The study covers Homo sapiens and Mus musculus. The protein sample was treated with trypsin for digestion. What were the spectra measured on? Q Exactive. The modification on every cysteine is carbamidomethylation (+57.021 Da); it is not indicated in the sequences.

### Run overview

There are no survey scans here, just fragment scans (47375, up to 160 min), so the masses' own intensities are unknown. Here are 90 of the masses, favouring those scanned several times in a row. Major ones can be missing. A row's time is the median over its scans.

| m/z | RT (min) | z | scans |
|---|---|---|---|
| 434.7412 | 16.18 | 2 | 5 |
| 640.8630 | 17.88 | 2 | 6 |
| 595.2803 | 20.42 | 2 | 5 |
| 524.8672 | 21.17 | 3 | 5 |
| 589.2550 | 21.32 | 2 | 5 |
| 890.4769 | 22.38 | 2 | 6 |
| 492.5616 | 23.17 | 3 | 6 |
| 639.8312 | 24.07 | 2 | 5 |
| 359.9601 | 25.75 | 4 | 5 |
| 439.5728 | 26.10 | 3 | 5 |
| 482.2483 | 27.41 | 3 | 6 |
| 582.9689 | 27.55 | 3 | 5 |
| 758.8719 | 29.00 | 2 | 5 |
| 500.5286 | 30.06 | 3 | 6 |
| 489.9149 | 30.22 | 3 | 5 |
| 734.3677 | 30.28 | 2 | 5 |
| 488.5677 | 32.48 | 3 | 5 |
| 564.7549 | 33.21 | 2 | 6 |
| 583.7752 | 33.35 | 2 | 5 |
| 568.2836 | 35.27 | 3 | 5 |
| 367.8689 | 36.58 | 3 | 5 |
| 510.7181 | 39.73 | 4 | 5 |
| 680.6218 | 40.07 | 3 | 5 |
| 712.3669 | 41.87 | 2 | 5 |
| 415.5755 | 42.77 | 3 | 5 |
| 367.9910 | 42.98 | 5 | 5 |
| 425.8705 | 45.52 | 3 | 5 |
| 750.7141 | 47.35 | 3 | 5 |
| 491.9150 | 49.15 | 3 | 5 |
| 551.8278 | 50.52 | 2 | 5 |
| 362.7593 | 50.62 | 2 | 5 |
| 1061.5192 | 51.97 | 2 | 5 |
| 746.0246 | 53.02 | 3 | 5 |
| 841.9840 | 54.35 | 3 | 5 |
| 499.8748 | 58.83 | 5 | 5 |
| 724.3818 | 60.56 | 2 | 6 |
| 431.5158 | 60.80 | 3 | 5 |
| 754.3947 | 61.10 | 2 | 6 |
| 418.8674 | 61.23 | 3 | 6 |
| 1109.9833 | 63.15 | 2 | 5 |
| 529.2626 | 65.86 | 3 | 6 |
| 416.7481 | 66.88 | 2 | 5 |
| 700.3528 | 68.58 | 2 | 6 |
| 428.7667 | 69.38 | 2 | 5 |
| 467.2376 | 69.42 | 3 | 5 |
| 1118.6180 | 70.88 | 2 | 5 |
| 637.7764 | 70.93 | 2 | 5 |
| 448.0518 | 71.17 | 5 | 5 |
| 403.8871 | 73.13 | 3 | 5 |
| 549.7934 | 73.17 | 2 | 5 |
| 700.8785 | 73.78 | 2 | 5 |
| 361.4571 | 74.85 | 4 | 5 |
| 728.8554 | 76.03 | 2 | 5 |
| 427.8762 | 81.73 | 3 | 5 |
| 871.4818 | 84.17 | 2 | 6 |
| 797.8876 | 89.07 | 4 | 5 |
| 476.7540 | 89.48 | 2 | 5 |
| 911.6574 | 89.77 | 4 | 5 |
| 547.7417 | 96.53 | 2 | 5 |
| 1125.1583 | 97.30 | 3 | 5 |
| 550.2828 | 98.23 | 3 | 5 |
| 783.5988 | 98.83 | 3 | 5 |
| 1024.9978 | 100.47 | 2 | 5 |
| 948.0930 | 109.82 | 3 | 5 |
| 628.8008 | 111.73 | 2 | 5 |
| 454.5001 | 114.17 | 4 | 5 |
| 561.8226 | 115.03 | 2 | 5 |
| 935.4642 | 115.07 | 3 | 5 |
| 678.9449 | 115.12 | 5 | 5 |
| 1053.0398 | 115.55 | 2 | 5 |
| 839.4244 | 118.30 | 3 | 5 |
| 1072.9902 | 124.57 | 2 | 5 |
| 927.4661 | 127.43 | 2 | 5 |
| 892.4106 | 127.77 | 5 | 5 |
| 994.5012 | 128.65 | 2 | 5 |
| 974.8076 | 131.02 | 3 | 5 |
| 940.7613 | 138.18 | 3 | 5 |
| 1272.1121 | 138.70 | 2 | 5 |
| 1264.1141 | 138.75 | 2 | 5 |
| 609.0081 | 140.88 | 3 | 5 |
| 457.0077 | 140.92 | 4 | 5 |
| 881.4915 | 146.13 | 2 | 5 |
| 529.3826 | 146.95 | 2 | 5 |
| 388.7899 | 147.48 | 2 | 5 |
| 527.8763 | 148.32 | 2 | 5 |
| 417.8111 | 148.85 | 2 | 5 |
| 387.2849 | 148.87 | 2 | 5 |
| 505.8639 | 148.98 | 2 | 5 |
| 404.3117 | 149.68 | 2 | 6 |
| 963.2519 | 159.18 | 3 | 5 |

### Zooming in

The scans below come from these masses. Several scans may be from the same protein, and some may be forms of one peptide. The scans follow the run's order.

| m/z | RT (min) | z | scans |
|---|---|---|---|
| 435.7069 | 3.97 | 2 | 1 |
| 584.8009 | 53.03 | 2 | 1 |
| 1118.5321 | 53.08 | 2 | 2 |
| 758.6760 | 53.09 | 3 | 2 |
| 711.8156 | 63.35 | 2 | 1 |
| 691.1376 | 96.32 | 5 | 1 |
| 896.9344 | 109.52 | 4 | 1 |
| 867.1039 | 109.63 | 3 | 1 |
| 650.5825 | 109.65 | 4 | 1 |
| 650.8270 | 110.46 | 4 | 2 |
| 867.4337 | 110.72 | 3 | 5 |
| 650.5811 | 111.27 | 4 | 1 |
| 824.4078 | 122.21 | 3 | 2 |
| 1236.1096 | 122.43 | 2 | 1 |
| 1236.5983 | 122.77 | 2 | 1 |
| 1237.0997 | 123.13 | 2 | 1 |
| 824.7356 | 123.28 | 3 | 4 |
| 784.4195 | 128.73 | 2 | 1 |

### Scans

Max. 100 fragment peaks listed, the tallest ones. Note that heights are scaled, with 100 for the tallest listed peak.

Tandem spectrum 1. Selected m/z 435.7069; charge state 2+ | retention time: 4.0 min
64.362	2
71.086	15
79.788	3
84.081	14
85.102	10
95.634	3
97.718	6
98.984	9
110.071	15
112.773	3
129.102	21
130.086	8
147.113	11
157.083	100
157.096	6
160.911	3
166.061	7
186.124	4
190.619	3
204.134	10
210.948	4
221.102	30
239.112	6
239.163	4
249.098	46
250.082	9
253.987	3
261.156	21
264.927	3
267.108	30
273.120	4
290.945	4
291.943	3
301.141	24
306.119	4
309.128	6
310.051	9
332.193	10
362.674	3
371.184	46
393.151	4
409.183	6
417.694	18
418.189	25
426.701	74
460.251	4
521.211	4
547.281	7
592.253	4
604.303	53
Fragment assignments:
147.113,y_1+ +K
204.134,y_2+ +G
261.156,y_3+ +G
332.193,y_4+ +A
460.251,y_5+ +Q
547.281,y_6+ +S
604.303,y_7+ +G
371.184,y_8++ +H
267.108,b_2+ +EH
129.102,y_1-H2O+
130.086,y_1-NH3+
186.124,y_2-H2O+
362.674,y_8-NH3++
249.098,b_2-H2O+
306.119,b_3-H2O+
393.151,b_4-H2O+
521.211,b_5-H2O+
239.112,a_2+
426.701,prec-H2O++
273.120,GSQ internal
84.081,K-NH3 immonium
110.071,H immonium
Best match: EHGSQAGGK
Certainty: 99%

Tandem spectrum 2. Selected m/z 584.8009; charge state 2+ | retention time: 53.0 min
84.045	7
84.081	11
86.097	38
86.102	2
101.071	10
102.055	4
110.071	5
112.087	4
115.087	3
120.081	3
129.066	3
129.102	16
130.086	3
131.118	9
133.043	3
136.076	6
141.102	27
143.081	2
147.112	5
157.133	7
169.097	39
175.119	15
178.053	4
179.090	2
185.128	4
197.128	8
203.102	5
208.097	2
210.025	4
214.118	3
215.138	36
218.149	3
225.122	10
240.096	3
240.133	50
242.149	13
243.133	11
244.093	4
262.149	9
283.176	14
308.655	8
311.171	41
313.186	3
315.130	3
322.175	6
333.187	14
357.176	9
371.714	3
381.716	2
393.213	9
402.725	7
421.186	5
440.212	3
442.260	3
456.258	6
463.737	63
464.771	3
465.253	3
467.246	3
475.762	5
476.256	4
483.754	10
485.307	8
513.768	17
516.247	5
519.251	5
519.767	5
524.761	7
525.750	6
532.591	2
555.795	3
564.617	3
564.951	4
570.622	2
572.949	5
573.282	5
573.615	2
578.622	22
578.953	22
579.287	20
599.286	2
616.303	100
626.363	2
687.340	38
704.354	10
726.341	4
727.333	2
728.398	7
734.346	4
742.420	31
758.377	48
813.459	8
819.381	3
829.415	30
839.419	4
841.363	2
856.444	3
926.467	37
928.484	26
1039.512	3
Fragment assignments:
175.119,y_1+ +R
333.187,y_3+ +SA
519.251,y_5+ +AD
616.303,y_6+ +P
308.655,y_6++
687.340,y_7+ +A
758.377,y_8+ +A
829.415,y_9+ +A
926.467,y_10+ +P
463.737,y_10++
243.133,b_2+ +EL
225.122,b_2-H2O+
322.175,b_3-H2O+
393.213,b_4-H2O+
102.055,a_1+
215.138,a_2+
115.087,AA-CO internal
141.102,PA-CO internal
143.081,AA internal
169.097,PA internal
214.118,AAA internal
240.133,PAA internal
311.171,PAAA internal
84.045,E-H2O immonium
86.097,L/I immonium
112.087,R-NH3 immonium
Best match: ELPAAAPADSAR
Certainty: 99%

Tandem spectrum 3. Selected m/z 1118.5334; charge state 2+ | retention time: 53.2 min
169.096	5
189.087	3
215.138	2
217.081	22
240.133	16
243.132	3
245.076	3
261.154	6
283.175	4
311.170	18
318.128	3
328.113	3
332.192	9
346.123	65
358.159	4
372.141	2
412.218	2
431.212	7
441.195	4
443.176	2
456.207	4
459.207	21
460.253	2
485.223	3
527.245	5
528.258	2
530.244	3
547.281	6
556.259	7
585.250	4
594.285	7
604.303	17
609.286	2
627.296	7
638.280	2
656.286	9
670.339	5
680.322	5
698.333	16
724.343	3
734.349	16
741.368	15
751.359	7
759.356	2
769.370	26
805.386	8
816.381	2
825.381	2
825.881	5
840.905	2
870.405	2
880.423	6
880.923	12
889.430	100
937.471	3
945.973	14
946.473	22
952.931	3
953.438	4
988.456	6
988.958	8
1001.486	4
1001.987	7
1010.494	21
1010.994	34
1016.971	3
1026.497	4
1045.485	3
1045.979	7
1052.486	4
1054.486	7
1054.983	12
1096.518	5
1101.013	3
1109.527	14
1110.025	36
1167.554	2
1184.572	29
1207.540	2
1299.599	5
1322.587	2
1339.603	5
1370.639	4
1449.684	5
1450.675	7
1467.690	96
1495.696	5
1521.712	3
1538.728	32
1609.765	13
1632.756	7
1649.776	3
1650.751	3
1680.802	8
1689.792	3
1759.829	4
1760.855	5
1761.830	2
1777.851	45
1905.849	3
Against scan 1, this peptide measures about 1365.65 Da heavier. Shared peaks include that scan's y_3+, y_4+, y_5+, y_6+ and y_7+. Moved by the same mass: scan 1's b_2+ to 1632.756 (b_16+ here).
Fragment assignments:
261.154,y_3+ +GGK
332.192,y_4+ +A
460.253,y_5+ +Q
547.281,y_6+ +S
604.303,y_7+ +G
741.368,y_8+ +H
870.405,y_9+ +E
1026.497,y_10+ +R
1184.572,y_12+ +SA
1299.599,y_13+ +D
1370.639,y_14+ +A
1467.690,y_15+ +P
734.349,y_15++
1538.728,y_16+ +A
1609.765,y_17+ +A
805.386,y_17++
1680.802,y_18+ +A
840.905,y_18++
1777.851,y_19+ +P
889.430,y_19++
945.973,y_20++ +L
1010.494,y_21++ +E
217.081,b_2+ +TD
346.123,b_3+ +E
459.207,b_4+ +L
556.259,b_5+ +P
627.296,b_6+ +A
698.333,b_7+ +A
769.370,b_8+ +A
1052.486,b_11+ +PAD
1495.696,b_15+
1632.756,b_16+ +H
1689.792,b_17+ +G
952.931,b_19++ +SQ
988.456,b_20++ +A
1016.971,b_21++ +G
1045.485,b_22++ +G
1167.554,y_12-NH3+
1449.684,y_15-H2O+
1450.675,y_15-NH3+
1521.712,y_16-NH3+
1759.829,y_19-H2O+
880.423,y_19-H2O++
880.923,y_19-NH3++
1001.486,y_21-H2O++
1001.987,y_21-NH3++
328.113,b_3-H2O+
441.195,b_4-H2O+
609.286,b_6-H2O+
680.322,b_7-H2O+
751.359,b_8-H2O+
189.087,a_2+
318.128,a_3+
431.212,a_4+
670.339,a_7+
1109.527,prec-H2O++
1110.025,prec-NH3++
169.096,PA internal
215.138,EL-CO internal
240.133,PAA internal
243.132,EL internal
245.076,DE internal
311.170,PAAA internal
358.159,DEL internal
946.473,y_20++ iso1
953.438,b_19++ iso1
988.958,b_20++ iso1
1010.994,y_21++ iso1
1045.979,b_22++ iso1
Best match: TDELPAAAPADSAREHGSQAGGK
Certainty: 99%

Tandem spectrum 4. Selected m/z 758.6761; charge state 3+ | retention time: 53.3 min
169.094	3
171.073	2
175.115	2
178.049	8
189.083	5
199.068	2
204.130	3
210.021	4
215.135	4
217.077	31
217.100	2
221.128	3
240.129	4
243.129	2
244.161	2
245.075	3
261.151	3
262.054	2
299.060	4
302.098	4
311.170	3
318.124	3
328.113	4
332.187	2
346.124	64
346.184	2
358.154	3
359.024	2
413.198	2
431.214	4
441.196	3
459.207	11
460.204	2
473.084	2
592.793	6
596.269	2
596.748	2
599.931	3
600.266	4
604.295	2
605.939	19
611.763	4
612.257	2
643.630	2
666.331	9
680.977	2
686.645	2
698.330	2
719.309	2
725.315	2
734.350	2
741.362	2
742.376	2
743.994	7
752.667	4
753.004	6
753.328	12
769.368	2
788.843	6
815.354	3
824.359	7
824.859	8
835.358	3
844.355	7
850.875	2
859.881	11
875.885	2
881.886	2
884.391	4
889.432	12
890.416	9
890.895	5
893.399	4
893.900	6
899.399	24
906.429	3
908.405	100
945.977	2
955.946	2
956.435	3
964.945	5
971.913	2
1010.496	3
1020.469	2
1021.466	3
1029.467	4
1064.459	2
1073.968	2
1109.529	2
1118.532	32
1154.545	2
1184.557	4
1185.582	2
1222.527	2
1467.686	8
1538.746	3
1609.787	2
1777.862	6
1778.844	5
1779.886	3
Compared with scan 3, this peptide measures about 37.95 Da heavier. Shared peaks include that scan's b_4+, b_7+, b_8+, y_3+, y_4+, y_7+, y_8+ and y_12+. Moved by the same mass, divided by the ion's charge: scan 3's b_19++ to 971.913, b_22++ to 1064.459, y_15++ to 753.328, y_17++ to 824.359, y_18++ to 859.881.
Fragment assignments:
204.130,y_2+ +GK
261.151,y_3+ +G
332.187,y_4+ +A
604.295,y_7+ +GSQ
741.362,y_8+ +H
1184.557,y_12+
592.793,y_12++
753.328,y_15++ +PAD(k)
788.843,y_16++ +A
824.359,y_17++ +A
859.881,y_18++ +A
908.405,y_19++ +P
964.945,y_20++ +L
643.630,y_20+++
1029.467,y_21++ +E
686.645,y_21+++
217.077,b_2+ +TD
346.124,b_3+ +E
459.207,b_4+ +L
698.330,b_7+ +PAA
769.368,b_8+ +A
971.913,b_19++
1064.459,b_22++ +AGG
815.354,y_17-H2O++
850.875,y_18-H2O++
899.399,y_19-H2O++
955.946,y_20-H2O++
956.435,y_20-NH3++
1020.469,y_21-H2O++
199.068,b_2-H2O+
328.113,b_3-H2O+
441.196,b_4-H2O+
189.083,a_2+
318.124,a_3+
431.214,a_4+
752.667,prec-H2O+++
753.004,prec-NH3+++
245.075,DE internal
311.170,PAAA internal
824.859,y_17++ iso1
Best match: TDELPAAAPADSAREHGSQAGGK plus a potassium ion in place of a proton (+37.956 Da), site not determined
Certainty: 90%

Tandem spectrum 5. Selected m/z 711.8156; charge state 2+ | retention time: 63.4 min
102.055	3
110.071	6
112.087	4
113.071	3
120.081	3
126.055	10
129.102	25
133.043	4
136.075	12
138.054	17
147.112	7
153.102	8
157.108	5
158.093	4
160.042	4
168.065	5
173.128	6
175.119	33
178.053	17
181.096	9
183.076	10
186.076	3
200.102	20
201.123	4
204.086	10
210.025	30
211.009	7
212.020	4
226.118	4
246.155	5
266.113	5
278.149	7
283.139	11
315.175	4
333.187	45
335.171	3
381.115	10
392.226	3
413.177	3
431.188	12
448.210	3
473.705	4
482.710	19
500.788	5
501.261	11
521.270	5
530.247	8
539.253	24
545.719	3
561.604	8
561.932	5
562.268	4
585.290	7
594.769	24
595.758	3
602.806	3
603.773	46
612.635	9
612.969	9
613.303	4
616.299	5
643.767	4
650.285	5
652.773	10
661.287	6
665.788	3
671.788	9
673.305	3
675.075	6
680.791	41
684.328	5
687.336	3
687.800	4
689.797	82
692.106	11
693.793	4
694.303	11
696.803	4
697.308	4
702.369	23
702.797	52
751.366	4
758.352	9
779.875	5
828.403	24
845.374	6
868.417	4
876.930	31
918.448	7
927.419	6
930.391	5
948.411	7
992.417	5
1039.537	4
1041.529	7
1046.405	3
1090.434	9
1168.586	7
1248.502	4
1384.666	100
Fragment assignments:
175.119,y_1+ +R
246.155,y_2+ +A
333.187,y_3+ +S
448.210,y_4+ +D
616.299,y_6+ +PA
687.336,y_7+ +A
1039.537,y_11+
1168.586,y_12+ +E
661.287,y_13++ +D(k)
1090.434,b_11+
1248.502,b_13+ +SA
157.108,y_1-H2O+
158.093,y_1-NH3+
315.175,y_3-H2O+
431.188,y_4-NH3+
335.171,y_7-H2O++
652.773,y_13-NH3++
702.797,prec-H2O++
102.055,E immonium
112.087,R-NH3 immonium
Best match: TDELPAAAPADSAR with a potassium ion in place of a proton (+37.956 Da); the site is not settled
Certainty: 40%

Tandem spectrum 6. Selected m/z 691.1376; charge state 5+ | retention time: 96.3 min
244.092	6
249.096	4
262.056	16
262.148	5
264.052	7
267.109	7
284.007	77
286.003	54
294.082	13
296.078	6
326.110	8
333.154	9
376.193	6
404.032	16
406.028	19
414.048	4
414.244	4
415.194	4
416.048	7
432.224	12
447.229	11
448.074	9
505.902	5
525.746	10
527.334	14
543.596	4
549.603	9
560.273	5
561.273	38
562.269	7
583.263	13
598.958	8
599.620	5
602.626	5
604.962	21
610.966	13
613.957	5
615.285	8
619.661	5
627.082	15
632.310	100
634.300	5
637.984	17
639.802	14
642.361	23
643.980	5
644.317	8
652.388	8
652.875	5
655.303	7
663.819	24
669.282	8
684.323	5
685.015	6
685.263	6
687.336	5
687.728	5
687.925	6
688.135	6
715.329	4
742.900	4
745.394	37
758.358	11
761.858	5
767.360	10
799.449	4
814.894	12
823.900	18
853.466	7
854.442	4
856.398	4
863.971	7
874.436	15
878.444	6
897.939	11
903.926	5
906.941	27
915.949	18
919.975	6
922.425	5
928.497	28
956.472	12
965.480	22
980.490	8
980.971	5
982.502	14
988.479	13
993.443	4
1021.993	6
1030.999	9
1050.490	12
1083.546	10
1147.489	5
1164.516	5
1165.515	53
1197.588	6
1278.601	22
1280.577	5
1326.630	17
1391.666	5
Fragment assignments:
878.444,y_7+
1050.490,y_9+ +GD
525.746,y_9++
1165.515,y_10+ +N(deam)
583.263,y_10++
1278.601,y_11+ +L
639.802,y_11++
1391.666,y_12+ +L
761.858,y_13++ +M
602.626,y_16+++ +PSV
267.109,b_2+ +EH
767.360,b_16++
823.900,b_17++ +L
549.603,b_17+++
915.949,b_19++ +PS
610.966,b_19+++
965.480,b_20++ +V
643.980,b_20+++
1030.999,b_21++ +M
1147.489,y_10-H2O+
687.336,y_12-H2O++
249.096,b_2-H2O+
758.358,b_16-H2O++
814.894,b_17-H2O++
906.941,b_19-H2O++
956.472,b_20-H2O++
1021.993,b_21-H2O++
687.728,prec-NH3^5
644.317,b_20+++ iso1
687.925,prec-NH3^5 iso1
Best match: EHGSQAGGKGRPNAADLPSVMLLN(deam)GDCSENLKK
Certainty: 90%

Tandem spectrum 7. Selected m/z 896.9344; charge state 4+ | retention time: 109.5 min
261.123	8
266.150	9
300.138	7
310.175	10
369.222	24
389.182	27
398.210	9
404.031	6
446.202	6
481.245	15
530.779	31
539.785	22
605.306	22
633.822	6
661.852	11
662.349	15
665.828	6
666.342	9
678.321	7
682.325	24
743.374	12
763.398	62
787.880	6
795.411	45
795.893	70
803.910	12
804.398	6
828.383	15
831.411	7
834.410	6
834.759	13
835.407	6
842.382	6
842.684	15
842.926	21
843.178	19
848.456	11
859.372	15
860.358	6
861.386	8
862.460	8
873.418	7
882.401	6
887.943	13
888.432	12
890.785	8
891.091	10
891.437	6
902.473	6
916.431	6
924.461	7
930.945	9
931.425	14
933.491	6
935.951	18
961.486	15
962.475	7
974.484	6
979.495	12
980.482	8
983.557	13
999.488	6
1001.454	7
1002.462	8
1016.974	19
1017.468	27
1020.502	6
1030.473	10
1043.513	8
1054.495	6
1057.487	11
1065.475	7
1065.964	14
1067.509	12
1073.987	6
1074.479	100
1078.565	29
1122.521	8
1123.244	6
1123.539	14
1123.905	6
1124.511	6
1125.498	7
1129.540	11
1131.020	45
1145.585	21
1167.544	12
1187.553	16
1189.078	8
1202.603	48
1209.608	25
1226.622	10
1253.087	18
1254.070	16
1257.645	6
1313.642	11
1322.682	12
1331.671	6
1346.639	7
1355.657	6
Fragment assignments:
369.222,y_3+ +PPR
743.374,y_7+
1001.454,y_9+ +EE
1129.540,y_10+ +K
1257.645,y_11+ +K
930.945,y_16++
1016.974,y_18++ +GD
678.321,y_18+++
1074.479,y_19++ +N(deam)
1131.020,y_20++ +L
1187.553,y_21++ +L
1253.087,y_22++ +M
682.325,b_7+
795.411,b_8+ +L
398.210,b_8++
979.495,b_10+ +PS
1078.565,b_11+ +V
539.785,b_11++
1209.608,b_12+ +M
605.306,b_12++
1322.682,b_13+ +L
661.852,b_13++
481.245,y_4-NH3+
1065.475,y_19-H2O++
1065.964,y_19-NH3++
1122.521,y_20-NH3++
961.486,b_10-H2O+
962.475,b_10-NH3+
530.779,b_11-H2O++
795.893,b_16-NH3++
662.349,b_13++ iso1
1002.462,y_9+ iso1
1017.468,y_18++ iso1
Best match: GRPNAADLPSVMLLN(deam)GDCSENLKKEEGTSEPPR selected as M+2
Certainty: 80%
Also possible: GRPNAADLPSVMLLNGDCSEN(deam)LKKEEGTSEPPR selected as M+2 - 5%

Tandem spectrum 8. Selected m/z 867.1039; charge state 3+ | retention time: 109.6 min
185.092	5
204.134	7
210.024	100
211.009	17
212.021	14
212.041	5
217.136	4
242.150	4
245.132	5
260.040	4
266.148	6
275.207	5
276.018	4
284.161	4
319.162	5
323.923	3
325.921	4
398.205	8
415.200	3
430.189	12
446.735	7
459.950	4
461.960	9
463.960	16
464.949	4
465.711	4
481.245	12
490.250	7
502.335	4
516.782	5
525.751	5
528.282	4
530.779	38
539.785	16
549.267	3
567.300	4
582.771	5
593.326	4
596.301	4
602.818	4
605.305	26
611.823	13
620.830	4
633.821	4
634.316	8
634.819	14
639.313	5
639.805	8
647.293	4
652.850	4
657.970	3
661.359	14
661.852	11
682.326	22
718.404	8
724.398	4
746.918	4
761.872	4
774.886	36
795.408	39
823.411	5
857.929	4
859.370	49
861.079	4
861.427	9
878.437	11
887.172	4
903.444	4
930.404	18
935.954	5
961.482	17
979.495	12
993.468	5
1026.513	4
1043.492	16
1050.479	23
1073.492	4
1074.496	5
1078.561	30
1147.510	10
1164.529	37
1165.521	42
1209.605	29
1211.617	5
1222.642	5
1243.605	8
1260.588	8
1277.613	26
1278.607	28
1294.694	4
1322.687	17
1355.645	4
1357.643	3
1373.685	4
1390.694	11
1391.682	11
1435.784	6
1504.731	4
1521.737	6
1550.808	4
Compared with scan 6, the neutral mass is about 852.36 Da lighter. The peaks in common include scan 6's y_7+, y_9+ and y_9++.
Fragment assignments:
275.207,y_2+ +KK
502.335,y_4+ +NL
718.404,y_6+ +SE
878.437,y_7+ +C
993.468,y_8+ +D
1050.479,y_9+ +G
525.751,y_9++
1164.529,y_10+ +N
582.771,y_10++
1277.613,y_11+ +L
639.313,y_11++
1390.694,y_12+ +L
1521.737,y_13+ +M
567.300,b_6+
682.326,b_7+ +D
795.408,b_8+ +L
398.205,b_8++
446.735,b_9++ +P
979.495,b_10+ +S
490.250,b_10++
1078.561,b_11+ +V
539.785,b_11++
1209.605,b_12+ +M
605.305,b_12++
1322.687,b_13+ +L
661.852,b_13++
1435.784,b_14+ +L
861.427,b_17++ +NGD
1147.510,y_10-NH3+
1260.588,y_11-NH3+
1373.685,y_12-NH3+
961.482,b_10-H2O+
481.245,b_10-H2O++
530.779,b_11-H2O++
596.301,b_12-H2O++
652.850,b_13-H2O++
1294.694,a_13+
185.092,PS internal
217.136,ML-CO internal
245.132,ML internal
266.148,PSV-H2O internal
284.161,PSV internal
415.200,PSVM internal
528.282,PSVML internal
1278.607,y_11+ iso1
Best match: GRPNAADLPSVMLLNGDCSENLKK
Certainty: 99%

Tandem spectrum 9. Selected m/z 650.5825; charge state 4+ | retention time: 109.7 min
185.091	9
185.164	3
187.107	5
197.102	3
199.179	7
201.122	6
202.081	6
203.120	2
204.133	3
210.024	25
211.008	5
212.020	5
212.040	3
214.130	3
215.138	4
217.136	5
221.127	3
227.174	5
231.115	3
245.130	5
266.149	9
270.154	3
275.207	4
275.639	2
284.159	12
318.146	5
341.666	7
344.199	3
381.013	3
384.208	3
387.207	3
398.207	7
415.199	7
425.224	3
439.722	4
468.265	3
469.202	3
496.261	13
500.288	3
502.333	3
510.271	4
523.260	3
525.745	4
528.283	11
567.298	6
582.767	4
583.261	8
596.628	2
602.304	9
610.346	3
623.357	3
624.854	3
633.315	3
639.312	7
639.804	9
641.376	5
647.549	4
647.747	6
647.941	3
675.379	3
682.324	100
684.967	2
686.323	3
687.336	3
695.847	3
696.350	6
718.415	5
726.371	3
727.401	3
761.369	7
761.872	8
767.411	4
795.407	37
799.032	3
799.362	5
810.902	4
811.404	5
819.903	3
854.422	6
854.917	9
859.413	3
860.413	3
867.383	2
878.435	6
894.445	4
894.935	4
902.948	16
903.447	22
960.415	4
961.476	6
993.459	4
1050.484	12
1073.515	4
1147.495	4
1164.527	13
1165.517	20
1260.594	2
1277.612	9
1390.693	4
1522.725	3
The same neutral mass as scan 8, in a different charge state and at about the same time. The peaks in common include that scan's y_8+, y_9+, y_9++, y_10+, y_10++, y_11+, y_11++ and y_12+.
Fragment assignments:
275.207,y_2+ +KK
502.333,y_4+ +NL
878.435,y_7+ +CSE
439.722,y_7++
993.459,y_8+ +D
1050.484,y_9+ +G
525.745,y_9++
1164.527,y_10+ +N
582.767,y_10++
1277.612,y_11+ +L
639.312,y_11++
1390.693,y_12+ +L
695.847,y_12++
761.369,y_13++ +M
810.902,y_14++ +V
854.422,y_15++ +S
902.948,y_16++ +P
602.304,y_16+++
214.130,b_2+ +GR
425.224,b_4+ +PN
496.261,b_5+ +A
567.298,b_6+ +A
682.324,b_7+ +D
341.666,b_7++
795.407,b_8+ +L
398.207,b_8++
1147.495,y_10-NH3+
1260.594,y_11-NH3+
687.336,y_12-NH3++
197.102,b_2-NH3+
275.639,b_6-NH3++
961.476,b_10-H2O+
468.265,a_5+
767.411,a_8+
185.091,PS internal
187.107,SV internal
199.179,LL-CO internal
203.120,VM-CO internal
217.136,ML-CO internal
227.174,LL internal
231.115,VM internal
245.130,ML internal
266.149,PSV-H2O internal
284.159,PSV internal
318.146,SVM internal
344.199,VML internal
415.199,PSVM internal
469.202,PNAAD internal
528.283,PSVML internal
761.872,y_13++ iso1
811.404,y_14++ iso1
854.917,y_15++ iso1
903.447,y_16++ iso1
Best match: GRPNAADLPSVMLLNGDCSENLKK
Certainty: 99%

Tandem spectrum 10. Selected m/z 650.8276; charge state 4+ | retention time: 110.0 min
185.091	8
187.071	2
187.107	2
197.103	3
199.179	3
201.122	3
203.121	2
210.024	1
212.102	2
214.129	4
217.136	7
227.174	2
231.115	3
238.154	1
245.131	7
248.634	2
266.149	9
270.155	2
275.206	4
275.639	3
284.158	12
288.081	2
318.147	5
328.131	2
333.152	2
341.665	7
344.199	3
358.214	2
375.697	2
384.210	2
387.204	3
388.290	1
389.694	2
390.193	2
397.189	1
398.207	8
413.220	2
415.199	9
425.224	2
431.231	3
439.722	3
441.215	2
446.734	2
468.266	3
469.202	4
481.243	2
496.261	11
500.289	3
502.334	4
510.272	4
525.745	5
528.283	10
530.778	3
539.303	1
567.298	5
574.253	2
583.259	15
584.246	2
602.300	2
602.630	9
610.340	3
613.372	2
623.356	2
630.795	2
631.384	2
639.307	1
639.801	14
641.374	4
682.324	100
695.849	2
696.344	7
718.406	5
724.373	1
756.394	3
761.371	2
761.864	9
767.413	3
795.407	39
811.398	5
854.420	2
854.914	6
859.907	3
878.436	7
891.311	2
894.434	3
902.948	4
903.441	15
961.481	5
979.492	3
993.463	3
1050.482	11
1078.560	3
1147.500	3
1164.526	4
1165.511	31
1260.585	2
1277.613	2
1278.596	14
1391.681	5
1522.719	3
Compared with scan 9, the neutral mass is about 0.98 Da heavier. Shared peaks include scan 9's b_8++, y_2+, y_4+, y_7+, y_7++, y_8+, y_9+ and y_9++. Moved by the same mass, divided by the ion's charge: that scan's y_10+ to 1165.511, y_10++ to 583.259, y_11+ to 1278.596, y_11++ to 639.801, y_12+ to 1391.681.
Fragment assignments:
275.206,y_2+ +KK
388.290,y_3+ +L
502.334,y_4+ +N
718.406,y_6+ +SE
878.436,y_7+ +C
439.722,y_7++
993.463,y_8+ +D
1050.482,y_9+ +G
525.745,y_9++
1165.511,y_10+ +N(deam)
583.259,y_10++
1278.596,y_11+ +L
639.801,y_11++
1391.681,y_12+ +L
696.344,y_12++
1522.719,y_13+ +M
761.864,y_13++
811.398,y_14++ +V
854.914,y_15++ +S
903.441,y_16++ +P
602.630,y_16+++
214.129,b_2+ +GR
425.224,b_4+ +PN
496.261,b_5+ +A
248.634,b_5++
567.298,b_6+ +A
682.324,b_7+ +D
341.665,b_7++
795.407,b_8+ +L
398.207,b_8++
446.734,b_9++ +P
979.492,b_10+ +S
1078.560,b_11+ +V
1147.500,y_10-H2O+
574.253,y_10-H2O++
1260.585,y_11-H2O+
630.795,y_11-H2O++
894.434,y_16-H2O++
197.103,b_2-NH3+
275.639,b_6-NH3++
333.152,b_7-NH3++
389.694,b_8-NH3++
961.481,b_10-H2O+
481.243,b_10-H2O++
530.778,b_11-H2O++
468.266,a_5+
539.303,a_6+
767.413,a_8+
185.091,PS internal
187.071,AD internal
187.107,SV internal
199.179,LL-CO internal
203.121,VM-CO internal
212.102,PN internal
217.136,ML-CO internal
227.174,LL internal
231.115,VM internal
245.131,ML internal
266.149,PSV-H2O internal
284.158,PSV internal
288.081,N(deam)GD internal
318.147,SVM internal
344.199,VML internal
358.214,MLL internal
415.199,PSVM internal
431.231,SVML internal
469.202,PNAAD internal
528.283,PSVML internal
Best match: GRPNAADLPSVMLLN(deam)GDCSENLKK
Certainty: 99%

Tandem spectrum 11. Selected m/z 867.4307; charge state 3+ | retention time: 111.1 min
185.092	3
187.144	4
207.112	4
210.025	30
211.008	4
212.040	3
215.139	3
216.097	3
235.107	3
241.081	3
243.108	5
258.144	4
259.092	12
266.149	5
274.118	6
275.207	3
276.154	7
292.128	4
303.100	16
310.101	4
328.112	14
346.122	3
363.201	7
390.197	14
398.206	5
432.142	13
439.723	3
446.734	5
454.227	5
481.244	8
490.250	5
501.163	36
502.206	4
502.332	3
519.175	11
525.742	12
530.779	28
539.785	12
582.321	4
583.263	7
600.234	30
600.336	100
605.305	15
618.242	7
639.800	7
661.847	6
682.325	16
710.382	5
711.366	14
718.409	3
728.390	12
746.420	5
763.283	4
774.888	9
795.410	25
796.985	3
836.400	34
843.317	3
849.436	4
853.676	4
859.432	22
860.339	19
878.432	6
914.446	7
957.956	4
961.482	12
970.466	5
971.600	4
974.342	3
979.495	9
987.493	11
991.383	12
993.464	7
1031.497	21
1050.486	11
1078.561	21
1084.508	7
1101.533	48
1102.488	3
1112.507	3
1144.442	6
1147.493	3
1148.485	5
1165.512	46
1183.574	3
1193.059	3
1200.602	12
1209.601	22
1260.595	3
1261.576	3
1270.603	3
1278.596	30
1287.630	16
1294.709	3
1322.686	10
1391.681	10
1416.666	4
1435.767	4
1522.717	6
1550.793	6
Same neutral mass as scan 10, in a different charge state. The peaks in common include that scan's y_9+, y_9++, y_10+, y_10++, y_11+, y_11++, y_12+ and y_13+.
Fragment assignments:
275.207,y_2+ +KK
502.332,y_4+ +NL
718.409,y_6+ +SE
878.432,y_7+ +C
439.723,y_7++
993.464,y_8+ +D
1050.486,y_9+ +G
525.742,y_9++
1165.512,y_10+ +N(deam)
583.263,y_10++
1278.596,y_11+ +L
639.800,y_11++
1391.681,y_12+ +L
1522.717,y_13+ +M
682.325,b_7+
795.410,b_8+ +L
398.206,b_8++
446.734,b_9++ +P
979.495,b_10+ +S
490.250,b_10++
1078.561,b_11+ +V
539.785,b_11++
1209.601,b_12+ +M
605.305,b_12++
1322.686,b_13+ +L
661.847,b_13++
1435.767,b_14+ +L
1550.793,b_15+ +N(deam)
1147.493,y_10-H2O+
1148.485,y_10-NH3+
1260.595,y_11-H2O+
1261.576,y_11-NH3+
961.482,b_10-H2O+
481.244,b_10-H2O++
530.779,b_11-H2O++
Best match: GRPNAADLPSVMLLN(deam)GDCSENLKK
Certainty: 99%

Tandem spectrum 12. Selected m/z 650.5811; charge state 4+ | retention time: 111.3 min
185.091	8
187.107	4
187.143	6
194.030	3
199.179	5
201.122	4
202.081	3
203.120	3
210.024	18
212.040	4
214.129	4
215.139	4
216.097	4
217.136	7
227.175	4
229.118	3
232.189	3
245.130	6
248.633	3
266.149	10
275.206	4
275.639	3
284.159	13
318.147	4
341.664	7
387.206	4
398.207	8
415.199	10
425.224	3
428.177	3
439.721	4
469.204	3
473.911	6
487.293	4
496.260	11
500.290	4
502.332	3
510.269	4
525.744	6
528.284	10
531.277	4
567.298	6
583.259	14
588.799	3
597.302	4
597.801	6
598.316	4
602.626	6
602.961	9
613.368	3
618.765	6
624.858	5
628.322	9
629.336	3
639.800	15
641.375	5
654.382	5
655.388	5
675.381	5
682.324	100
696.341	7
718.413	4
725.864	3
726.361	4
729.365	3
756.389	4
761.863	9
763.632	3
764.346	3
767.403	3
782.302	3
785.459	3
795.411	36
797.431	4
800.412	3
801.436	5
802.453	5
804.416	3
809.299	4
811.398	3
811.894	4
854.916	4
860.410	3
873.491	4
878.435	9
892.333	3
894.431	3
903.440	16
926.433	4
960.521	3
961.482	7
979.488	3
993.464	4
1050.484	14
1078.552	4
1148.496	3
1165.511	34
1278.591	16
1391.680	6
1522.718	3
The same neutral mass as scan 8, at another charge, but 2 min later. Recurring here: scan 8's b_11+, y_2+, y_4+, y_6+, y_7+, y_8+, y_9+ and y_9++.
Fragment assignments:
275.206,y_2+ +KK
502.332,y_4+ +NL
718.413,y_6+ +SE
878.435,y_7+ +C
439.721,y_7++
993.464,y_8+ +D
1050.484,y_9+ +G
525.744,y_9++
214.129,b_2+ +GR
425.224,b_4+ +PN
496.260,b_5+ +A
248.633,b_5++
567.298,b_6+ +A
682.324,b_7+ +D
341.664,b_7++
795.411,b_8+ +L
398.207,b_8++
979.488,b_10+ +PS
1078.552,b_11+ +V
613.368,y_5-H2O+
894.431,y_16-NH3++
275.639,b_6-NH3++
961.482,b_10-H2O+
266.149,PSV-H2O internal
284.159,PSV internal
318.147,SVM internal
415.199,PSVM internal
469.204,PNAAD internal
528.284,PSVML internal
Best match: GRPNAADLPSVMLLNGDCSENLKK
Certainty: 99%

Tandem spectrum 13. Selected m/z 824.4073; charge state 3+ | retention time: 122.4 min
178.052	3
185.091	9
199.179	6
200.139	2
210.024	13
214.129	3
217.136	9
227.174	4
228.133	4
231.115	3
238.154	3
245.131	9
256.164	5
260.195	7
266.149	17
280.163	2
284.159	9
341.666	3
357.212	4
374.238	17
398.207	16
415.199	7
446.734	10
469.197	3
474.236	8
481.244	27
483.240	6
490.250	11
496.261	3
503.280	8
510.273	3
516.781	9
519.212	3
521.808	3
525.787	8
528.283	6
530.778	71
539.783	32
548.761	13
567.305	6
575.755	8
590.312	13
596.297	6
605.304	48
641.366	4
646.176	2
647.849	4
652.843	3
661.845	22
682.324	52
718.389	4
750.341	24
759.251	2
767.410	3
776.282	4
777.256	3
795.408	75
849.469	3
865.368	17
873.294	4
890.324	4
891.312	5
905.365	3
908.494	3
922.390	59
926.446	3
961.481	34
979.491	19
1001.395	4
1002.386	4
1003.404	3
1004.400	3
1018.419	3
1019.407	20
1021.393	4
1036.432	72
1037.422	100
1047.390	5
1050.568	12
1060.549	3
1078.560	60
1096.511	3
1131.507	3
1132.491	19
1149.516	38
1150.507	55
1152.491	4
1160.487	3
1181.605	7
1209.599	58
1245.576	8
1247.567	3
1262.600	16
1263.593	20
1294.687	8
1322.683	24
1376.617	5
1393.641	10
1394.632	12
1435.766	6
Relative to scan 8, this peptide measures about 128.09 Da lighter. Recurring here: that scan's b_10++, b_11+, b_11++, b_12+, b_12++, b_13+, b_13++ and b_14+. Moved by the same mass: that scan's y_4+ to 374.238 (y_3+ here), y_6+ to 590.312 (y_5+ here), y_7+ to 750.341 (y_6+ here), y_8+ to 865.368 (y_7+ here), y_9+ to 922.390 (y_8+ here).
Fragment assignments:
260.195,y_2+ +LK
374.238,y_3+ +N
503.280,y_4+ +E
590.312,y_5+ +S
750.341,y_6+ +C
865.368,y_7+ +D
922.390,y_8+ +G
1036.432,y_9+ +N
1149.516,y_10+ +L
1262.600,y_11+ +L
1393.641,y_12+ +M
214.129,b_2+ +GR
496.261,b_5+ +PNA
682.324,b_7+ +AD
341.666,b_7++
795.408,b_8+ +L
398.207,b_8++
446.734,b_9++ +P
979.491,b_10+ +S
490.250,b_10++
1078.560,b_11+ +V
539.783,b_11++
1209.599,b_12+ +M
605.304,b_12++
1322.683,b_13+ +L
661.845,b_13++
1435.766,b_14+ +L
718.389,b_14++
357.212,y_3-NH3+
905.365,y_8-NH3+
1018.419,y_9-H2O+
1019.407,y_9-NH3+
1131.507,y_10-H2O+
1132.491,y_10-NH3+
1245.576,y_11-NH3+
1376.617,y_12-NH3+
961.481,b_10-H2O+
481.244,b_10-H2O++
1060.549,b_11-H2O+
530.778,b_11-H2O++
596.297,b_12-H2O++
652.843,b_13-H2O++
767.410,a_8+
1050.568,a_11+
1181.605,a_12+
1294.687,a_13+
185.091,PS internal
199.179,LL-CO internal
200.139,LN-CO internal
217.136,ML-CO internal
227.174,LL internal
228.133,LN internal
231.115,VM internal
245.131,ML internal
266.149,PSV-H2O internal
284.159,PSV internal
415.199,PSVM internal
528.283,PSVML internal
641.366,PSVMLL internal
1263.593,y_11+ iso1
Best match: GRPNAADLPSVMLLNGDCSENLK
Certainty: 99%

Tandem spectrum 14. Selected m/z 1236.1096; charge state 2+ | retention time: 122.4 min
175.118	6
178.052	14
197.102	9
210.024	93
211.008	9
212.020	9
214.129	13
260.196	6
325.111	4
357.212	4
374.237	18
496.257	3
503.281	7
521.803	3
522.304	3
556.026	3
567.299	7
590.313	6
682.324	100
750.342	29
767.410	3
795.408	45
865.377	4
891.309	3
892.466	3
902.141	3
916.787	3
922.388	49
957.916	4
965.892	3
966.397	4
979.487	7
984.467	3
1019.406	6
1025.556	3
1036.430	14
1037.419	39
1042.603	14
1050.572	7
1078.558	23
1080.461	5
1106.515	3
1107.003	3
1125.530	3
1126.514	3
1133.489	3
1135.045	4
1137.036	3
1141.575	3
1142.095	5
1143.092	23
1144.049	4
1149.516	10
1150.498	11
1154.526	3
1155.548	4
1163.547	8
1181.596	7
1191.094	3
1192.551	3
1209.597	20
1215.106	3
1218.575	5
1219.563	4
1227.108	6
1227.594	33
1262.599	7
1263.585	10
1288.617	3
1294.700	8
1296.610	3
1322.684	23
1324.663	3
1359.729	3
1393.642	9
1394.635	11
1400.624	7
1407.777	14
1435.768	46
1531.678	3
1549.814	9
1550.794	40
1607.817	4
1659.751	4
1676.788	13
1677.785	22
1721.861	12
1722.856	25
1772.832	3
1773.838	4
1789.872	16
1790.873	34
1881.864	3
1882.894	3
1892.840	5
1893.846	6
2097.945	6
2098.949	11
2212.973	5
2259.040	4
The same neutral mass as scan 13, at another charge and at about the same time. Recurring here: that scan's y_5+, y_6+, y_7+, y_8+, y_9+, y_10+, y_11+ and y_12+.
Fragment assignments:
260.196,y_2+ +LK
374.237,y_3+ +N
503.281,y_4+ +E
590.313,y_5+ +S
750.342,y_6+ +C
865.377,y_7+ +D
922.388,y_8+ +G
1036.430,y_9+ +N
1149.516,y_10+ +L
1262.599,y_11+ +L
1393.642,y_12+ +M
1676.788,y_15+ +PSV
1789.872,y_16+ +L
214.129,b_2+ +GR
496.257,b_5+ +PNA
567.299,b_6+ +A
682.324,b_7+ +D
795.408,b_8+ +L
892.466,b_9+ +P
979.487,b_10+ +S
1078.558,b_11+ +V
1209.597,b_12+ +M
1322.684,b_13+ +L
1435.768,b_14+ +L
1549.814,b_15+ +N
1721.861,b_17+ +GD
1881.864,b_18+ +C
2097.945,b_20+ +SE
1106.515,b_21++ +N
357.212,y_3-NH3+
1019.406,y_9-NH3+
1659.751,y_15-NH3+
1772.832,y_16-NH3+
197.102,b_2-NH3+
1154.526,b_22-NH3++
767.410,a_8+
1050.572,a_11+
1407.777,a_14+
1227.108,prec-H2O++
1227.594,prec-NH3++
1394.635,y_12+ iso1
1677.785,y_15+ iso1
1773.838,y_16-NH3+ iso1
1790.873,y_16+ iso1
2098.949,b_20+ iso1
Best match: GRPNAADLPSVMLLNGDCSENLK
Certainty: 99%

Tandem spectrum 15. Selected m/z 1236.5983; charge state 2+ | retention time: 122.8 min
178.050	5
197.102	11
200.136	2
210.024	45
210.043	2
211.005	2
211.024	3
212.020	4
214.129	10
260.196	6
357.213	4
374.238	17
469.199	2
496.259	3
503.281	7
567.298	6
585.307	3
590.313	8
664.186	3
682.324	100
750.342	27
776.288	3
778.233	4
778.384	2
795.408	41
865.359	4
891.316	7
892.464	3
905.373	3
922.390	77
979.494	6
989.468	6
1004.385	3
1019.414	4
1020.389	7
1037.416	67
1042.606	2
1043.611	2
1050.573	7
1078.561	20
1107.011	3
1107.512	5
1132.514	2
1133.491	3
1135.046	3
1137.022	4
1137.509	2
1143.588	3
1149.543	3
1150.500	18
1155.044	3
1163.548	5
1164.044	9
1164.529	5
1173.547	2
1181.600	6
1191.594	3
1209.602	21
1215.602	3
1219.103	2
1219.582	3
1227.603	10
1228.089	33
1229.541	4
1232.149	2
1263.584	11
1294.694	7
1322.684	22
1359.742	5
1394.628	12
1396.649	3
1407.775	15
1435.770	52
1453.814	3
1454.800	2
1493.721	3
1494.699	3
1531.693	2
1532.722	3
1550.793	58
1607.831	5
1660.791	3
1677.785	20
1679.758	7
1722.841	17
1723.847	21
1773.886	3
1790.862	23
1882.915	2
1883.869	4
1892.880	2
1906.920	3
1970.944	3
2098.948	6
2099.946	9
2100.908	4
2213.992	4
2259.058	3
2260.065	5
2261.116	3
Relative to scan 14, the neutral mass is about 0.98 Da heavier. Recurring here: that scan's b_13+, b_14+, y_2+, y_3+, y_4+, y_5+, y_6+ and y_8+. Moved by the same mass: scan 14's b_15+ to 1550.793, b_17+ to 1722.841, b_20+ to 2098.948, y_9+ to 1037.416, y_10+ to 1150.500.
Fragment assignments:
260.196,y_2+ +LK
374.238,y_3+ +N
503.281,y_4+ +E
590.313,y_5+ +S
750.342,y_6+ +C
922.390,y_8+ +GD
1037.416,y_9+ +N(deam)
1150.500,y_10+ +L
1263.584,y_11+ +L
1394.628,y_12+ +M
1677.785,y_15+ +PSV
1790.862,y_16+ +L
2259.058,y_21+
214.129,b_2+ +GR
496.259,b_5+ +PNA
567.298,b_6+ +A
682.324,b_7+ +D
795.408,b_8+ +L
892.464,b_9+ +P
979.494,b_10+ +S
1078.561,b_11+ +V
1209.602,b_12+ +M
1322.684,b_13+ +L
1435.770,b_14+ +L
1550.793,b_15+ +N(deam)
1722.841,b_17+ +GD
2098.948,b_20+ +CSE
1163.548,b_22++ +NL
357.213,y_3-NH3+
1019.414,y_9-H2O+
1020.389,y_9-NH3+
197.102,b_2-NH3+
778.384,b_8-NH3+
1191.594,b_12-H2O+
1050.573,a_11+
1181.600,a_12+
1294.694,a_13+
1407.775,a_14+
1228.089,prec-NH3++
469.199,PNAAD internal
1164.044,b_22++ iso1
1723.847,b_17+ iso1
2099.946,b_20+ iso1
2260.065,y_21+ iso1
Best match: GRPNAADLPSVMLLN(deam)GDCSENLK
Certainty: 99%

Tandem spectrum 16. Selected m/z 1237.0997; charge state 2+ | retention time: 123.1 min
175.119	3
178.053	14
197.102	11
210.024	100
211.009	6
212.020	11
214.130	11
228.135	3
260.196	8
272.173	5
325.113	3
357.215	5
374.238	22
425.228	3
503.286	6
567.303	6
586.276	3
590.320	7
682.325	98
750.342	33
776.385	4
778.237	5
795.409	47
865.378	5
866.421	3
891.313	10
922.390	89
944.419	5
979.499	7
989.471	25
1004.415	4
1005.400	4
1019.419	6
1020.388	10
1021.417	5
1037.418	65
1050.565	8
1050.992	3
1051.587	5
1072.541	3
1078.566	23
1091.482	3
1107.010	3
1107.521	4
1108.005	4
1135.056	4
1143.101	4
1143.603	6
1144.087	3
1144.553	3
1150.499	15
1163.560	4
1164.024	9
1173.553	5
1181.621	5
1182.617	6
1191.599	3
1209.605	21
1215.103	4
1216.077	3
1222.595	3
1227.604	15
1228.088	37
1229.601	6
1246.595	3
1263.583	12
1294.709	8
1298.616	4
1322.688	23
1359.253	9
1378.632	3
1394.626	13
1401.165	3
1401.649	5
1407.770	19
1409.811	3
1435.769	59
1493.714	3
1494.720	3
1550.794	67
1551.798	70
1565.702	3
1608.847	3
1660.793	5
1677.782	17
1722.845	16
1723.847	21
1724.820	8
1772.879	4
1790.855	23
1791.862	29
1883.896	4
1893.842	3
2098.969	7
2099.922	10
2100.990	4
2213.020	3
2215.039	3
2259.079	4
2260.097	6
Fragment assignments:
260.196,y_2+ +LK
374.238,y_3+ +N
503.286,y_4+ +E
590.320,y_5+ +S
750.342,y_6+ +C
865.378,y_7+ +D
922.390,y_8+ +G
1037.418,y_9+ +N(deam)
1150.499,y_10+ +L
1263.583,y_11+ +L
1394.626,y_12+ +M
1493.714,y_13+ +V
1677.782,y_15+ +PS
1790.855,y_16+ +L
2259.079,y_21+
214.130,b_2+ +GR
425.228,b_4+ +PN
567.303,b_6+ +AA
682.325,b_7+ +D
795.409,b_8+ +L
979.499,b_10+ +PS
1078.566,b_11+ +V
1209.605,b_12+ +M
1322.688,b_13+ +L
1435.769,b_14+ +L
1550.794,b_15+ +N(deam)
1722.845,b_17+ +GD
2098.969,b_20+ +CSE
2213.020,b_21+ +N
1107.010,b_21++
1163.560,b_22++ +L
357.215,y_3-NH3+
1019.419,y_9-H2O+
1020.388,y_9-NH3+
1772.879,y_16-H2O+
197.102,b_2-NH3+
1191.599,b_12-H2O+
1050.565,a_11+
1407.770,a_14+
1227.604,prec-H2O++
1228.088,prec-NH3++
228.135,NL internal
1107.521,b_21++ iso1
1494.720,y_13+ iso1
1551.798,b_15+ iso1
1723.847,b_17+ iso1
1791.862,y_16+ iso1
2260.097,y_21+ iso1
Best match: GRPNAADLPSVMLLN(deam)GDCSENLK selected as M+1
Certainty: 90%

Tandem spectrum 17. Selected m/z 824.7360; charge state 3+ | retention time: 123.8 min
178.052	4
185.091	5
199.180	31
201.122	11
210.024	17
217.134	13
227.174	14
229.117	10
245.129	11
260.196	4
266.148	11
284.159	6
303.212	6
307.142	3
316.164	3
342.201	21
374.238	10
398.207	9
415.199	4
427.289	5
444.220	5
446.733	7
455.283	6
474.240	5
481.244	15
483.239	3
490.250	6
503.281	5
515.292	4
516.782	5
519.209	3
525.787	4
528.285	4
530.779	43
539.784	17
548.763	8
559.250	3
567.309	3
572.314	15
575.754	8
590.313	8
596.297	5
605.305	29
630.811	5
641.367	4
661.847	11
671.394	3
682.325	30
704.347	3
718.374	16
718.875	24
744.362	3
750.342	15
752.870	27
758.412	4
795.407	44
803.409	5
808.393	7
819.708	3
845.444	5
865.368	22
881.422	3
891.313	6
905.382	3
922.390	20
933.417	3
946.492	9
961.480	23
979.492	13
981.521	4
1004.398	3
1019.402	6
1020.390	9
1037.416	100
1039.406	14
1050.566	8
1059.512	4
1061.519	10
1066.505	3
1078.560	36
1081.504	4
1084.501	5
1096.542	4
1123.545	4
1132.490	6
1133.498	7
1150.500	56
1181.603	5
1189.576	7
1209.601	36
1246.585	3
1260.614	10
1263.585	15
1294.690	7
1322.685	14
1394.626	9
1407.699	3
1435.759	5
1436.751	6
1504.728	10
The same neutral mass as scan 15, in a different charge state. Recurring here: scan 15's y_4+, y_5+, y_6+, y_8+, y_9+, y_10+, y_11+ and y_12+.
Fragment assignments:
260.196,y_2+ +LK
374.238,y_3+ +N
503.281,y_4+ +E
590.313,y_5+ +S
750.342,y_6+ +C
865.368,y_7+ +D
922.390,y_8+ +G
1037.416,y_9+ +N(deam)
519.209,y_9++
1150.500,y_10+ +L
575.754,y_10++
1263.585,y_11+ +L
1394.626,y_12+ +M
1081.504,y_20++
682.325,b_7+
795.407,b_8+ +L
398.207,b_8++
446.733,b_9++ +P
979.492,b_10+ +S
490.250,b_10++
1078.560,b_11+ +V
539.784,b_11++
1209.601,b_12+ +M
605.305,b_12++
1322.685,b_13+ +L
661.847,b_13++
1435.759,b_14+ +L
1019.402,y_9-H2O+
1020.390,y_9-NH3+
1132.490,y_10-H2O+
961.480,b_10-H2O+
481.244,b_10-H2O++
530.779,b_11-H2O++
596.297,b_12-H2O++
1050.566,a_11+
1181.603,a_12+
1294.690,a_13+
185.091,PS internal
199.180,LL-CO internal
201.122,DL-CO internal
217.134,ML-CO internal
227.174,LL internal
229.117,DL internal
245.129,ML internal
266.148,PSV-H2O internal
284.159,PSV internal
342.201,LLN(deam) internal
415.199,PSVM internal
528.285,PSVML internal
641.367,PSVMLL internal
1133.498,y_10-H2O+ iso1
1436.751,b_14+ iso1
Best match: GRPNAADLPSVMLLN(deam)GDCSENLK
Certainty: 99%

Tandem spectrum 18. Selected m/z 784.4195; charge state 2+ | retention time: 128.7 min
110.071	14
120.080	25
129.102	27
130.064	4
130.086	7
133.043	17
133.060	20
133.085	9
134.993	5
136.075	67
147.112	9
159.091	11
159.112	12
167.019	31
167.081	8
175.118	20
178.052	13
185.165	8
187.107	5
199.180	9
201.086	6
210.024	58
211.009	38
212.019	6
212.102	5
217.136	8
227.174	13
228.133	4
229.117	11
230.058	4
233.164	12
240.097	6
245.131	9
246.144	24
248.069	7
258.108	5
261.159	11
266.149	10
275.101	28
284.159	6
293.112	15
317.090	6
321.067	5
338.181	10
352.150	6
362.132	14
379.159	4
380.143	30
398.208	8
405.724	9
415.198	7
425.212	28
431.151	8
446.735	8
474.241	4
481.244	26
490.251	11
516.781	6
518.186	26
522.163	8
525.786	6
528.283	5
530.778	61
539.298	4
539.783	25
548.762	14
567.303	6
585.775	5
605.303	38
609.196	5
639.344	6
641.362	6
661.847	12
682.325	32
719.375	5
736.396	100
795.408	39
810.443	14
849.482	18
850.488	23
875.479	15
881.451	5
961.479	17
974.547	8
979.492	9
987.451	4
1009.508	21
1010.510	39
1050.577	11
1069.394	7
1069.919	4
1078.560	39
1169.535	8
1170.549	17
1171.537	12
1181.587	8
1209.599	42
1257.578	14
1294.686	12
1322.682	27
Against scan 13, this peptide measures about 903.38 Da lighter. Shared peaks include that scan's b_10+, b_10++, b_11+, b_11++, b_12+, b_12++, b_13+ and b_13++. Shifted by that mass: scan 13's y_9+ to 133.060 (y_1+ here), y_10+ to 246.144 (y_2+ here).
Fragment assignments:
133.060,y_1+ +N
246.144,y_2+ +L
567.303,b_6+
682.325,b_7+ +D
795.408,b_8+ +L
398.208,b_8++
446.735,b_9++ +P
979.492,b_10+ +S
490.251,b_10++
1078.560,b_11+ +V
539.783,b_11++
1209.599,b_12+ +M
605.303,b_12++
1322.682,b_13+ +L
661.847,b_13++
228.133,y_2-H2O+
229.117,y_2-NH3+
961.479,b_10-H2O+
481.244,b_10-H2O++
530.778,b_11-H2O++
1294.686,a_13+
258.108,AAD internal
266.149,PSV-H2O internal
284.159,PSV internal
415.198,PSVM internal
528.283,PSVML internal
641.362,PSVMLL internal
Best match: GRPNAADLPSVMLLN
Certainty: 99%

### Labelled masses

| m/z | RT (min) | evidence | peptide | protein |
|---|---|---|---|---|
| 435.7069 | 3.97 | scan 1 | EHGSQAGGK | Cluh |
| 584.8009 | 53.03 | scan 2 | ELPAAAPADSAR | Cluh |
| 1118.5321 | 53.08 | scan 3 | TDELPAAAPADSAREHGSQAGGK | Cluh |
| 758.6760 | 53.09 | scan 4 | TDELPAAAPADSAREHGSQAGGK with a potassium ion in place of a proton (+37.956 Da); the site is not settled | Cluh |
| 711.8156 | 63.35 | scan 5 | TDELPAAAPADSAR with a potassium ion in place of a proton (+37.956 Da); the site is not settled (only a guess) | Cluh, if the peptide is right |
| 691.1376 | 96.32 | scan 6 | EHGSQAGGKGRPNAADLPSVMLLN(deam)GDCSENLKK | Cluh |
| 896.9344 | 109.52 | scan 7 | GRPNAADLPSVMLLN(deam)GDCSENLKKEEGTSEPPR selected as M+2 (uncertain) | Cluh |
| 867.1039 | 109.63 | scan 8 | GRPNAADLPSVMLLNGDCSENLKK | Cluh |
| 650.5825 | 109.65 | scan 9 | GRPNAADLPSVMLLNGDCSENLKK | Cluh |
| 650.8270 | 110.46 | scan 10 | GRPNAADLPSVMLLN(deam)GDCSENLKK | Cluh |
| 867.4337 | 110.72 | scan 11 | GRPNAADLPSVMLLN(deam)GDCSENLKK | Cluh |
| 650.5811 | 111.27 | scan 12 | GRPNAADLPSVMLLNGDCSENLKK | Cluh |
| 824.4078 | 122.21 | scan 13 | GRPNAADLPSVMLLNGDCSENLK | Cluh |
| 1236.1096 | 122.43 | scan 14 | GRPNAADLPSVMLLNGDCSENLK | Cluh |
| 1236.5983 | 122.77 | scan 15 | GRPNAADLPSVMLLN(deam)GDCSENLK | Cluh |
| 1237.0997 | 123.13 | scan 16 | GRPNAADLPSVMLLN(deam)GDCSENLK selected as M+1 | Cluh |
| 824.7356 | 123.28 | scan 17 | GRPNAADLPSVMLLN(deam)GDCSENLK | Cluh |
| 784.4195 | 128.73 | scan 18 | GRPNAADLPSVMLLN | Cluh |

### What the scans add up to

- Scans 1, 2, 3, 4, 6, 7, 8, 9, 10, 11, 12, 13, 14, 15, 16, 17 and 18: 8 peptides of Clustered mitochondria protein homolog (Cluh, A0A0R4J140, Mus musculus). These scans cover residues 5-60 of its 1353 residues. Scan 5 may belong here too.